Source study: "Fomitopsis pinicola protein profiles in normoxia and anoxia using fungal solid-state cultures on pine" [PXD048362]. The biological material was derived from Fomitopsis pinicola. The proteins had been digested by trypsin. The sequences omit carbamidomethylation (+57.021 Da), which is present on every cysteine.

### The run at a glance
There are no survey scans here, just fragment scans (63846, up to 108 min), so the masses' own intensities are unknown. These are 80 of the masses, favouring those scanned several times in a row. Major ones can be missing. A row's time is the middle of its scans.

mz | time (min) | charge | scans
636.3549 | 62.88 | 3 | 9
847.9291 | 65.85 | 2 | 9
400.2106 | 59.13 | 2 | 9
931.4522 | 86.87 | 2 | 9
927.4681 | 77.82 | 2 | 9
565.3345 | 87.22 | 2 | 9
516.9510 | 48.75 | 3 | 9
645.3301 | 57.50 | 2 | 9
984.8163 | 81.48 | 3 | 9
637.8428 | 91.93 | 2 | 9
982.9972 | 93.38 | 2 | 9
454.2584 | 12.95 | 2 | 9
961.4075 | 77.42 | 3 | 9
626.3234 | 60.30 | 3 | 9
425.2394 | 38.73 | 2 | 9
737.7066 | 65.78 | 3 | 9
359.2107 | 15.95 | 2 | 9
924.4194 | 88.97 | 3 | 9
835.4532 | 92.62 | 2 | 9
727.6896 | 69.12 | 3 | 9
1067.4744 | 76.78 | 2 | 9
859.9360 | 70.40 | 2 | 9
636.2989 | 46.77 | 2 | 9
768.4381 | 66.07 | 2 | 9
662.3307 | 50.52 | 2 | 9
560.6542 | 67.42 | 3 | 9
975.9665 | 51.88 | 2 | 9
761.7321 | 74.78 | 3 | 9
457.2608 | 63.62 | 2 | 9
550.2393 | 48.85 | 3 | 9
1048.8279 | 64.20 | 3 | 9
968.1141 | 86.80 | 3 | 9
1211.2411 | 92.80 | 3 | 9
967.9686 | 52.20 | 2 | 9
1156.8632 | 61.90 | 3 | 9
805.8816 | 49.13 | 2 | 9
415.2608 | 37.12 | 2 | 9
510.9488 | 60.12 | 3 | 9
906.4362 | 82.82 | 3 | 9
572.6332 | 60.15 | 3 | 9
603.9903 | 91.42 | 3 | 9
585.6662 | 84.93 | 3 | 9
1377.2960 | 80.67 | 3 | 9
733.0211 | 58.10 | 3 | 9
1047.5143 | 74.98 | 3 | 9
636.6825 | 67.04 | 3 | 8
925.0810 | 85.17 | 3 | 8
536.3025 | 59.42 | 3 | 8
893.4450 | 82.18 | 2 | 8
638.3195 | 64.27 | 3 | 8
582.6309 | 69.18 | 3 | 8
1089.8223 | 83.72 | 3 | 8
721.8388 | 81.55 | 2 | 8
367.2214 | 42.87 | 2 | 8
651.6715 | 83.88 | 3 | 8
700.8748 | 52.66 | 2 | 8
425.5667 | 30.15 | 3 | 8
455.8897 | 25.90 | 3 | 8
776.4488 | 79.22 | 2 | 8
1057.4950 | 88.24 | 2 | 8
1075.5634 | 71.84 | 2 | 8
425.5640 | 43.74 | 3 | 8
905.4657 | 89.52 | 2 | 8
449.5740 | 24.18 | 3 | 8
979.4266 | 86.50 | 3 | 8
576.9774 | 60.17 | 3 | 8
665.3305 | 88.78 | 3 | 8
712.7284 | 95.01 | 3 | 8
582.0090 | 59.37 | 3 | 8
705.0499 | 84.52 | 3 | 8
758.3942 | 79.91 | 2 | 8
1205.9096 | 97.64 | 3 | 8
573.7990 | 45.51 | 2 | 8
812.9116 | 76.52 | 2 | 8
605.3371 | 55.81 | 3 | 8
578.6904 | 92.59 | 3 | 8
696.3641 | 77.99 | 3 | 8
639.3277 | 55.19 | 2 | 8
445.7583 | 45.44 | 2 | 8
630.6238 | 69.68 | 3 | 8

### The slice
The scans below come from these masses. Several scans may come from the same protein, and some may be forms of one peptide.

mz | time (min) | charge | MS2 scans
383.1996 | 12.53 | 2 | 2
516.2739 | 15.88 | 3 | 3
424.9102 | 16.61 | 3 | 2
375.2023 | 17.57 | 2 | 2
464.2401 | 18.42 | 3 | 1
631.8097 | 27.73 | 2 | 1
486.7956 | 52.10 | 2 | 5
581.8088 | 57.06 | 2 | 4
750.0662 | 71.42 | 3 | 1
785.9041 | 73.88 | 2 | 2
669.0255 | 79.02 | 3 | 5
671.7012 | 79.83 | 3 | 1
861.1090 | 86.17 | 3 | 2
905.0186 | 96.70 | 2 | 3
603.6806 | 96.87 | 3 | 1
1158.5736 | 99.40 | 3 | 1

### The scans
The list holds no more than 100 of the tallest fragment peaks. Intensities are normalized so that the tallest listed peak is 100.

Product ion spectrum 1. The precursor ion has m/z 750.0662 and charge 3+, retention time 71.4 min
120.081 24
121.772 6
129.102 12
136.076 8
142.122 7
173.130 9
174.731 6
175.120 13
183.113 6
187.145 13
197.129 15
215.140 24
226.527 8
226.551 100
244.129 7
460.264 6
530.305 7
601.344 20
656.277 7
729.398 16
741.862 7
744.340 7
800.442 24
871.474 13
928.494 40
Peak annotations:
- 120.081: imm(F)
- 175.120: y(1)
- 187.145: int TI-CO
- 197.129: int TI-H2O
- 215.140: int TI
- 244.129: b(2)
- 530.305: y(4)
- 601.344: y(5)
- 729.398: y(6)
- 800.442: y(7)
- 871.474: y(8)
- 928.494: y(9)
Sequences that fit: {"DKTIVFLGFGNQGAAQAQNLR": 0.90}
From: Acetohydroxy-acid reductoisomerase (FOMPIDRAFT_1028183, S8G0C6, Fomitopsis schrenkii)

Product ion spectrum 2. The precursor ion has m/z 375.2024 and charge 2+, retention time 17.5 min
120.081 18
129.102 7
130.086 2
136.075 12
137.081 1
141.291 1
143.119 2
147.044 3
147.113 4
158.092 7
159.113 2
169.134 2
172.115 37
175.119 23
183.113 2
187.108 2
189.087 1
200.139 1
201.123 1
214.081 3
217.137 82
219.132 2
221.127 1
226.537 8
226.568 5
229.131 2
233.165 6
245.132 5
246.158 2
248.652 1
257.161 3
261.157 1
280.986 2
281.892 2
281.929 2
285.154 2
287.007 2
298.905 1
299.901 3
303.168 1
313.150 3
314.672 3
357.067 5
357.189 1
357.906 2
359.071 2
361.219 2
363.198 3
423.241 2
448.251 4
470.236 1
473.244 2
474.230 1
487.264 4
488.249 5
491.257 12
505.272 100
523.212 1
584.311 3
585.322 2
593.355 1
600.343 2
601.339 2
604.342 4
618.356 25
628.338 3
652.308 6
Peak annotations:
- 158.092: y(1)-NH3
- 159.113: int SV-CO
- 175.119: y(1)
- 187.108: int SV
- 217.137: a(2)
- 245.132: b(2)
- 257.161: y(2)-NH3
- 361.219: y(3)
- 448.251: y(4)
- 487.264: y(5)-H2O
- 488.249: y(5)-NH3
- 505.272: y(5)
- 600.343: y(6)-H2O
- 618.356: y(6)
Sequences that fit: {"MIGSSVR": 0.95}
From: Acetohydroxy-acid reductoisomerase (FOMPIDRAFT_1028183, S8G0C6, Fomitopsis schrenkii)

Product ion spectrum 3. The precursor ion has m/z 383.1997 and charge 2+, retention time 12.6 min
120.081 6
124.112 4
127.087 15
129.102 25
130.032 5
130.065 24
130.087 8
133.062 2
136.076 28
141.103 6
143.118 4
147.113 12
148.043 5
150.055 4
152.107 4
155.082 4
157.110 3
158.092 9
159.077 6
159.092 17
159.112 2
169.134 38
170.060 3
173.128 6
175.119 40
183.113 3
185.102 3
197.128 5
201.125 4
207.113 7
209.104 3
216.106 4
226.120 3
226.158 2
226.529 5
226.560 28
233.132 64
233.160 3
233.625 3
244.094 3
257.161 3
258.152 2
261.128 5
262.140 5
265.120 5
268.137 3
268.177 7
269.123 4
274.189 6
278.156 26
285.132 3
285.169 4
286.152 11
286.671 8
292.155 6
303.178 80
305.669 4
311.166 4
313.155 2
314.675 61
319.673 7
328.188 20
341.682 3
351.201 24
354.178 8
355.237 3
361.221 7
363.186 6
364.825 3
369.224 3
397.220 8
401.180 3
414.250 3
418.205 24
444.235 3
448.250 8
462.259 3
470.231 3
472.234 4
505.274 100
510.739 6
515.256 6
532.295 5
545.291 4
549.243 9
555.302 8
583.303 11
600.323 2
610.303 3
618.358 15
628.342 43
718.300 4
Against scan 2, the neutral mass is about 15.99 Da heavier. The peaks in common include scan 2's y(1), y(3), y(4), y(5) and y(6). Shifted by that mass: that scan's b(2) to 261.128.
Peak annotations:
- 157.110: y(1)-H2O
- 158.092: y(1)-NH3
- 175.119: y(1)
- 197.128: b(2)-CH4SO
- 233.132: a(2)
- 257.161: y(2)-NH3
- 261.128: b(2)
- 274.189: y(2)
- 351.201: parent-CH4SO++
- 361.221: y(3)
- 448.250: y(4)
- 505.274: y(5)
- 618.358: y(6)
Sequences that fit: {"M[Oxidation]IGSSVR": 0.99}
From: Acetohydroxy-acid reductoisomerase (FOMPIDRAFT_1028183, S8G0C6, Fomitopsis schrenkii)

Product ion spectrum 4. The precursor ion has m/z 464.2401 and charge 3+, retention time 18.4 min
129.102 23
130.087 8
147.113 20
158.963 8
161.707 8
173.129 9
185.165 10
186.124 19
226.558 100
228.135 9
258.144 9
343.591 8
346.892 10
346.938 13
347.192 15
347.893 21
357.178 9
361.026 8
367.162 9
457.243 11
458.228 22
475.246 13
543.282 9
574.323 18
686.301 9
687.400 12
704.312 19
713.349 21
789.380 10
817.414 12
Peak annotations:
- 129.102: y(1)-H2O
- 130.087: y(1)-NH3
- 147.113: y(1)
- 258.144: y(2)-H2O
- 347.192: y(3)
- 457.243: y(4)-H2O
- 458.228: parent-H2O+++
- 475.246: y(4)
- 574.323: y(5)
- 686.301: b(6)-H2O
- 687.400: y(6)
- 704.312: b(6)
Sequences that fit: {"KSEETELVQAEK": 0.90}
From: Acetohydroxy-acid reductoisomerase (FOMPIDRAFT_1028183, S8G0C6, Fomitopsis schrenkii)

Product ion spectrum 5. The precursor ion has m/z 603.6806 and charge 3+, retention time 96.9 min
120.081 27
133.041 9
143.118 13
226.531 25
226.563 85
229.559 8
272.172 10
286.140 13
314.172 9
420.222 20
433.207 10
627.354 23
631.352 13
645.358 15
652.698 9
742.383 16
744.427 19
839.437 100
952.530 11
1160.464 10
Peak annotations:
- 120.081: imm(F)
- 143.118: a(2)
- 272.172: y(2)
- 286.140: b(3)
- 314.172: int DVV
- 420.222: y(7)++
- 627.354: y(5)
- 631.352: b(6)
- 742.383: y(6)
- 744.427: b(7)
- 839.437: y(7)
- 952.530: y(8)
Sequences that fit: {"VADVVFILIPDQVQPR": 0.99}
From: Acetohydroxy-acid reductoisomerase (FOMPIDRAFT_1028183, S8G0C6, Fomitopsis schrenkii)

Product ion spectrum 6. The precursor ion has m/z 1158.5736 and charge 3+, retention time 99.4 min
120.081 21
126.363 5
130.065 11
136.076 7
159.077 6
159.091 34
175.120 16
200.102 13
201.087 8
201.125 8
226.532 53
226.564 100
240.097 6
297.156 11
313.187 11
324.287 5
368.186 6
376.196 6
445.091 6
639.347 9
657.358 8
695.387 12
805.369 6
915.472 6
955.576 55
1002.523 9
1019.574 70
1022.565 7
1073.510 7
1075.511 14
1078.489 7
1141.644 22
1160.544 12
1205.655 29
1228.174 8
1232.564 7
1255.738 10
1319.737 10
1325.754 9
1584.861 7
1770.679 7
Peak annotations:
- 120.081: imm(F)
- 136.076: imm(Y)
- 159.091: imm(W)
- 175.120: y(1)
- 200.102: b(3)
- 313.187: b(4)
- 639.347: b(8)-H2O
- 657.358: b(8)
- 695.387: y(5)
- 955.576: y(8)-CH4SO
- 1019.574: y(8)
- 1205.655: y(9)
- 1232.564: b(13)-H2O
Sequences that fit: {"AGAIASSVYEETAMDLFAEQALWPNIIM[Oxidation]LFR": 0.90}
From: Acetohydroxy-acid reductoisomerase (FOMPIDRAFT_1028183, S8G0C6, Fomitopsis schrenkii)

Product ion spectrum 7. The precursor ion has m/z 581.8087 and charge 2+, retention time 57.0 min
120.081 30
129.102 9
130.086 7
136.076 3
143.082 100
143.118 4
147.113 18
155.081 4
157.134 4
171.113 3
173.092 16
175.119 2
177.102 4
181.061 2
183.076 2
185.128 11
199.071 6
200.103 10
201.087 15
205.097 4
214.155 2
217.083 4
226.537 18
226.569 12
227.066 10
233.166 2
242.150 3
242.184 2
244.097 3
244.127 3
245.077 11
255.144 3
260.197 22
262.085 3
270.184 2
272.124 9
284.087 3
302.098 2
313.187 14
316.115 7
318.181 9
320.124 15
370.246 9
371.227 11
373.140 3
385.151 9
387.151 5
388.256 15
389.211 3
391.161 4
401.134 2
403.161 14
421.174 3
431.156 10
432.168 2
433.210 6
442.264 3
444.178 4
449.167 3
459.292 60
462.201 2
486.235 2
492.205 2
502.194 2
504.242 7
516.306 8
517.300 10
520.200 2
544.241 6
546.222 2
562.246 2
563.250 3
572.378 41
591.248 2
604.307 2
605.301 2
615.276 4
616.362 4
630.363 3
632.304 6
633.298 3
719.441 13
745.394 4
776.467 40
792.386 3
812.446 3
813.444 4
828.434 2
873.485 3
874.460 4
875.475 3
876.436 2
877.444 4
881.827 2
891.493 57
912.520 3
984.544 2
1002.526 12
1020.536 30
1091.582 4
Peak annotations:
- 120.081: imm(F)
- 129.102: y(1)-H2O
- 130.086: y(1)-NH3
- 143.082: b(2)
- 147.113: y(1)
- 157.134: int IA-CO
- 173.092: int AE-CO
- 177.102: int GF-CO
- 183.076: int AE-H2O
- 185.128: int IA
- 200.103: int AQ
- 201.087: int AE
- 205.097: int GF
- 214.155: int QL-CO
- 217.083: int ED-CO
- 227.066: int ED-H2O
- 242.150: int QL
- 242.184: y(2)-H2O
- 244.127: a(3)
- 245.077: int ED
- 260.197: y(2)
- 272.124: b(3)
- 284.087: int EDG-H2O
- 302.098: int EDG
- 313.187: int IAQ
- 316.115: int AED
- 318.181: int GFI
- 320.124: int DGF
- 370.246: y(3)-H2O
- 371.227: y(3)-NH3
- 387.151: b(4)
- 388.256: y(3)
- 433.210: int DGFI
- 442.264: y(4)-NH3
- 449.167: int EDGF
- 459.292: y(4)
- 572.378: y(5)
- 719.441: y(6)
- 776.467: y(7)
- 873.485: y(8)-H2O
- 874.460: y(8)-NH3
- 891.493: y(8)
- 1002.526: y(9)-H2O
- 1020.536: y(9)
- 1091.582: y(10)
Sequences that fit: {"AAEDGFIAQLK": 0.99}
From: Acetohydroxy-acid reductoisomerase (FOMPIDRAFT_1028183, S8G0C6, Fomitopsis schrenkii)

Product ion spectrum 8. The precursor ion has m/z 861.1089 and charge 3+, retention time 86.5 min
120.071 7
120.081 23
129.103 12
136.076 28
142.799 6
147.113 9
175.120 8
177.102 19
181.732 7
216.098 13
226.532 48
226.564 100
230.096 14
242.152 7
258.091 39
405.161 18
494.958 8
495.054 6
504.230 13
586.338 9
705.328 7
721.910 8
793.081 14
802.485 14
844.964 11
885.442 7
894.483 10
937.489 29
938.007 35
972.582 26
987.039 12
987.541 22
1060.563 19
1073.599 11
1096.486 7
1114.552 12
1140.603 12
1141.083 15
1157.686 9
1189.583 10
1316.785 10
Peak annotations:
- 120.081: imm(F)
- 175.120: y(1)
- 177.102: a(2)
- 216.098: int GTG
- 242.152: int GLA
- 405.161: int FPC
- 504.230: int PCFV
- 793.081: y(23)+++
- 802.485: y(8)
- 937.489: y(19)++
- 972.582: y(10)
- 987.039: y(20)++
- 987.541: y(20)++ iso1
- 1060.563: y(21)++
- 1140.603: y(22)++
- 1157.686: y(12)
Sequences that fit: {"GFPCFVSVEQDGTGKGLATALALSR": 0.90}
From: Acetohydroxy-acid reductoisomerase (FOMPIDRAFT_1028183, S8G0C6, Fomitopsis schrenkii)

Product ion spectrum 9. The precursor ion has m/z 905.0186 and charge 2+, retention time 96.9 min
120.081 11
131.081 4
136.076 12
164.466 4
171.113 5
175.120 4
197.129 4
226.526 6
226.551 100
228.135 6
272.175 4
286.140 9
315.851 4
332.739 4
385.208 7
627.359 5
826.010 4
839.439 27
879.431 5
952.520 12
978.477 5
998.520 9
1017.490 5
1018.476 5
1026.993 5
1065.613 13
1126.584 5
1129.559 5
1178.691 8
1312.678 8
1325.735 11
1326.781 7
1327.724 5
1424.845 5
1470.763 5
Same neutral mass as scan 5, at another charge and at about the same time. The peaks in common include scan 5's b(3), y(2), y(5), y(7) and y(8).
Peak annotations:
- 120.081: imm(F)
- 171.113: b(2)
- 175.120: y(1)
- 272.175: y(2)
- 286.140: b(3)
- 385.208: b(4)
- 627.359: y(5)
- 839.439: y(7)
- 952.520: y(8)
- 1065.613: y(9)
- 1178.691: y(10)
- 1325.735: y(11)
- 1424.845: y(12)
Sequences that fit: {"VADVVFILIPDQVQPR": 0.99}
From: Acetohydroxy-acid reductoisomerase (FOMPIDRAFT_1028183, S8G0C6, Fomitopsis schrenkii)

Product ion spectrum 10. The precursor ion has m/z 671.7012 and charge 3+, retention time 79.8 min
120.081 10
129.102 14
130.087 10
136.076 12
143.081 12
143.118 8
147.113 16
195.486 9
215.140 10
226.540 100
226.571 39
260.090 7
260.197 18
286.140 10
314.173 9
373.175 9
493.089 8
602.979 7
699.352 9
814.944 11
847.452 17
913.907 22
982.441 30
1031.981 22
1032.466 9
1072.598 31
Peak annotations:
- 120.081: imm(F)
- 129.102: y(1)-H2O
- 130.087: y(1)-NH3
- 143.081: b(2)
- 147.113: y(1)
- 260.197: y(2)
- 314.173: int ALE
- 814.944: y(15)++
- 847.452: y(7)
- 1072.598: y(9)
Sequences that fit: {"AALEALGSDIPKPEFVDLK": 0.90}
From: Isopropylmalate dehydrogenase-like domain-containing protein (FOMPIDRAFT_1022714, S8EHT9, Fomitopsis schrenkii)

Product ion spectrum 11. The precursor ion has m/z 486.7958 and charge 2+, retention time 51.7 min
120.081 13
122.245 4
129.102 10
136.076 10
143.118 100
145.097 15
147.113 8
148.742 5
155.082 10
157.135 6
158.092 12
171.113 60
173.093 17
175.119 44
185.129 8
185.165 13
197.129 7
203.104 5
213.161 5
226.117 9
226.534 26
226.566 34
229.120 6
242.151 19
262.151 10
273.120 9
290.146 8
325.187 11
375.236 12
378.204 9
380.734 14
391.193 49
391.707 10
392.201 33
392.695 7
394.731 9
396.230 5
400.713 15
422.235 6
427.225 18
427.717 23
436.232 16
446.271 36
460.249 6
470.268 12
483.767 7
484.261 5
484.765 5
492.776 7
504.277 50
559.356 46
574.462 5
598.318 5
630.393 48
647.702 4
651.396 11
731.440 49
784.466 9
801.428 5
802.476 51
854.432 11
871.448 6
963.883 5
Peak annotations:
- 143.118: a(2)
- 145.097: int AT-CO
- 155.082: int AT-H2O
- 157.135: int LA-CO
- 158.092: y(1)-NH3
- 171.113: b(2)
- 173.093: int AT
- 175.119: y(1)
- 185.129: int LA
- 242.151: b(3)
- 262.151: y(2)
- 325.187: b(4)-H2O
- 375.236: y(3)
- 446.271: y(4)
- 559.356: y(5)
- 630.393: y(6)
- 731.440: y(7)
- 784.466: y(8)-H2O
- 802.476: y(8)
Sequences that fit: {"GLATALALSR": 0.98}
From: Acetohydroxy-acid reductoisomerase (FOMPIDRAFT_1028183, S8G0C6, Fomitopsis schrenkii)

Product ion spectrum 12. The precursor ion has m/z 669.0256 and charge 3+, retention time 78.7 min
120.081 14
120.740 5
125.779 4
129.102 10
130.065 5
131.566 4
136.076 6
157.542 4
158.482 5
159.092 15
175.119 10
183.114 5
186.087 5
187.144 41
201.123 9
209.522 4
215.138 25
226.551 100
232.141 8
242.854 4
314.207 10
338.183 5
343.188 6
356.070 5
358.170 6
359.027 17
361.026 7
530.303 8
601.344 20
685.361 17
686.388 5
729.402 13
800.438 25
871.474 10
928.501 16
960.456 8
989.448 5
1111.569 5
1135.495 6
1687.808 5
Against scan 1, this peptide measures about 243.12 Da lighter. Recurring here: that scan's y(1), y(4), y(5), y(6), y(7), y(8) and y(9).
Peak annotations:
- 120.081: imm(F)
- 175.119: y(1)
- 187.144: a(2)
- 215.138: b(2)
- 314.207: b(3)
- 530.303: y(4)
- 601.344: y(5)
- 729.402: y(6)
- 800.438: y(7)
- 871.474: y(8)
- 928.501: y(9)
Sequences that fit: {"TIVFLGFGNQGAAQAQNLR": 0.99}
From: Acetohydroxy-acid reductoisomerase (FOMPIDRAFT_1028183, S8G0C6, Fomitopsis schrenkii)

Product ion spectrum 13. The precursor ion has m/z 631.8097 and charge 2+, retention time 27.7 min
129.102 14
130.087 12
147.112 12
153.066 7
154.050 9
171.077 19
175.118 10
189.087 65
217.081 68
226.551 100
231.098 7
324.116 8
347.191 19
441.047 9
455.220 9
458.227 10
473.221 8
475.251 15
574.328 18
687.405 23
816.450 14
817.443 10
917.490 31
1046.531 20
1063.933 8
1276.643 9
Against scan 4, this peptide measures about 128.09 Da lighter. The peaks in common include scan 4's y(1), y(3), y(4), y(5) and y(6).
Peak annotations:
- 129.102: y(1)-H2O
- 130.087: y(1)-NH3
- 147.112: y(1)
- 189.087: a(2)
- 217.081: b(2)
- 231.098: int ET
- 347.191: y(3)
- 458.227: y(4)-NH3
- 473.221: int ETEL
- 475.251: y(4)
- 574.328: y(5)
- 687.405: y(6)
- 816.450: y(7)
- 917.490: y(8)
- 1046.531: y(9)
Sequences that fit: {"SEETELVQAEK": 0.99}
From: Acetohydroxy-acid reductoisomerase (FOMPIDRAFT_1028183, S8G0C6, Fomitopsis schrenkii)

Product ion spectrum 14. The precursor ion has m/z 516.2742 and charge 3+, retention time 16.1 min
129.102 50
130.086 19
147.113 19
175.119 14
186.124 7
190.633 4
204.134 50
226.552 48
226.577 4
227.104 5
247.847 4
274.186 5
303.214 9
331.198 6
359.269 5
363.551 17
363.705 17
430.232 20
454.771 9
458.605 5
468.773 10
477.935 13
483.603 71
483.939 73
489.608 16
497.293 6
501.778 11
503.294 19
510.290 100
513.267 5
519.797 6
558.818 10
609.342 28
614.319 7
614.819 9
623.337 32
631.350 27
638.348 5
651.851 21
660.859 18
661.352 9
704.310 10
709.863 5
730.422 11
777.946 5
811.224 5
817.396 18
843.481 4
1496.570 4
Relative to scan 4, the neutral mass is about 156.10 Da heavier. Shared peaks include scan 4's b(6). Shifted by that mass: scan 4's y(1) to 303.214 (y(2) here), y(3) to 503.294 (y(4) here), y(4) to 631.350 (y(5) here), y(5) to 730.422 (y(6) here).
Peak annotations:
- 175.119: y(1)
- 303.214: y(2)
- 503.294: y(4)
- 631.350: y(5)
- 704.310: b(6)
- 709.863: y(12)++
- 730.422: y(6)
- 817.396: b(7)
Sequences that fit: {"KSEETELVQAEKR": 0.90}
From: Acetohydroxy-acid reductoisomerase (FOMPIDRAFT_1028183, S8G0C6, Fomitopsis schrenkii)

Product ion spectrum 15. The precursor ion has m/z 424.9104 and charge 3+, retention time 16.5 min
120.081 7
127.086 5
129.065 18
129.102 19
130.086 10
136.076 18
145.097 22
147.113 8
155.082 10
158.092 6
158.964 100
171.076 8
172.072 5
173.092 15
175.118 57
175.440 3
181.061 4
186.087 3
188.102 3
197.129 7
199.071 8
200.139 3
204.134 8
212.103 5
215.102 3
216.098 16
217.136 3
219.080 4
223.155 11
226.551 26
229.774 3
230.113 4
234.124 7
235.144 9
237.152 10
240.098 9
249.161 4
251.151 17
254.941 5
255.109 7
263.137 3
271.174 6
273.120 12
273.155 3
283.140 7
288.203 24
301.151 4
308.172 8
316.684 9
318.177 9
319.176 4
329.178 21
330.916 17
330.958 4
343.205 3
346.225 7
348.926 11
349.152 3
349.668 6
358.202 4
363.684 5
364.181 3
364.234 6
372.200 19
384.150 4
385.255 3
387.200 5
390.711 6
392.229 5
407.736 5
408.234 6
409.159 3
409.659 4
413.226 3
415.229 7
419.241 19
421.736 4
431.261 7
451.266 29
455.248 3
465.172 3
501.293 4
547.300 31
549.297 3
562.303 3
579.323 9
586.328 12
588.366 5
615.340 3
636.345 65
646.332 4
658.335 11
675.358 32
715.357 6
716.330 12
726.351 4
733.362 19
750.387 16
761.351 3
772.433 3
Peak annotations:
- 129.102: y(1)-H2O
- 130.086: y(1)-NH3
- 147.113: y(1)
- 204.134: y(2)
- 223.155: a(2)
- 251.151: b(2)
- 301.151: y(3)-NH3
- 308.172: b(5)++
- 318.177: y(3)
- 346.225: b(3)-H2O
- 363.684: b(6)-NH3++
- 364.234: b(3)
- 372.200: b(6)++
- 413.226: b(7)-NH3++
- 421.736: b(7)++
- 431.261: y(4)
- 455.248: y(8)++
- 501.293: b(4)
- 615.340: b(5)
- 772.433: y(7)
Sequences that fit: {"HILHNQVLNGK": 0.99}
From: Acetohydroxy-acid reductoisomerase (FOMPIDRAFT_1028183, S8G0C6, Fomitopsis schrenkii)

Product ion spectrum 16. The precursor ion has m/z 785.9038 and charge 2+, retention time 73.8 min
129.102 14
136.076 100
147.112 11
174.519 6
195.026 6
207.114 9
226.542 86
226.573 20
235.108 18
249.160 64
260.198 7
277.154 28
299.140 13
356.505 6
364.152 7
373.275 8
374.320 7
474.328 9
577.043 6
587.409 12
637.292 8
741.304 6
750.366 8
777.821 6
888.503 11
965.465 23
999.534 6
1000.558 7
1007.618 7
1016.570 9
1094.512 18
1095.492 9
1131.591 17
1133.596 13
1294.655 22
Peak annotations:
- 129.102: y(1)-H2O
- 136.076: imm(Y)
- 147.112: y(1)
- 249.160: a(2)
- 260.198: y(2)
- 277.154: b(2)
- 373.275: y(3)
- 474.328: y(4)
- 587.409: y(5)
- 888.503: y(8)
- 999.534: y(9)-NH3
- 1016.570: y(9)
- 1131.591: y(10)
- 1294.655: y(11)
Sequences that fit: {"IYYDQDADLTLLK": 0.99}
From: Acetohydroxy-acid reductoisomerase (FOMPIDRAFT_1028183, S8G0C6, Fomitopsis schrenkii)
Apparently also in the isolation window: YAELESQLEDFAR (2+), giving b(2) 235.108, b(3) 364.152, y(5) 637.292, y(8) 965.465, y(9) 1094.512

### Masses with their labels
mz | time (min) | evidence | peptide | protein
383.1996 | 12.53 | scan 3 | M[Oxidation]IGSSVR | Acetohydroxy-acid reductoisomerase (S8G0C6)
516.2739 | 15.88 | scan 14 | KSEETELVQAEKR | Acetohydroxy-acid reductoisomerase (S8G0C6)
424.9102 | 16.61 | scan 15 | HILHNQVLNGK | Acetohydroxy-acid reductoisomerase (S8G0C6)
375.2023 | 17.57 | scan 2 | MIGSSVR | Acetohydroxy-acid reductoisomerase (S8G0C6)
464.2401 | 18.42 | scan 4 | KSEETELVQAEK | Acetohydroxy-acid reductoisomerase (S8G0C6)
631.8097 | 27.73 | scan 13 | SEETELVQAEK | Acetohydroxy-acid reductoisomerase (S8G0C6)
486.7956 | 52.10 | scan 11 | GLATALALSR | Acetohydroxy-acid reductoisomerase (S8G0C6)
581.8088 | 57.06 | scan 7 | AAEDGFIAQLK | Acetohydroxy-acid reductoisomerase (S8G0C6)
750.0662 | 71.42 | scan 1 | DKTIVFLGFGNQGAAQAQNLR | Acetohydroxy-acid reductoisomerase (S8G0C6)
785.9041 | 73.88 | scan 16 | IYYDQDADLTLLK | Acetohydroxy-acid reductoisomerase (S8G0C6)
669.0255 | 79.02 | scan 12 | TIVFLGFGNQGAAQAQNLR | Acetohydroxy-acid reductoisomerase (S8G0C6)
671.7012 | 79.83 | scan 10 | AALEALGSDIPKPEFVDLK | Isopropylmalate dehydrogenase-like domain-containing protein (S8EHT9)
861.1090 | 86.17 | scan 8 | GFPCFVSVEQDGTGKGLATALALSR | Acetohydroxy-acid reductoisomerase (S8G0C6)
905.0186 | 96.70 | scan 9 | VADVVFILIPDQVQPR | Acetohydroxy-acid reductoisomerase (S8G0C6)
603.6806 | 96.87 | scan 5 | VADVVFILIPDQVQPR | Acetohydroxy-acid reductoisomerase (S8G0C6)
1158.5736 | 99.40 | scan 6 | AGAIASSVYEETAMDLFAEQALWPNIIM[Oxidation]LFR | Acetohydroxy-acid reductoisomerase (S8G0C6)

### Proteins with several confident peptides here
- Scans 1, 2, 3, 4, 5, 6, 7, 8, 9, 11, 12, 13, 14, 15 and 16: 13 peptides of Acetohydroxy-acid reductoisomerase (FOMPIDRAFT_1028183, S8G0C6, Fomitopsis schrenkii). These scans cover residues 6-39, 78-93, 137-143, 151-175, 182-212, 245-255, 283-293 and 320-332 of its 341 residues.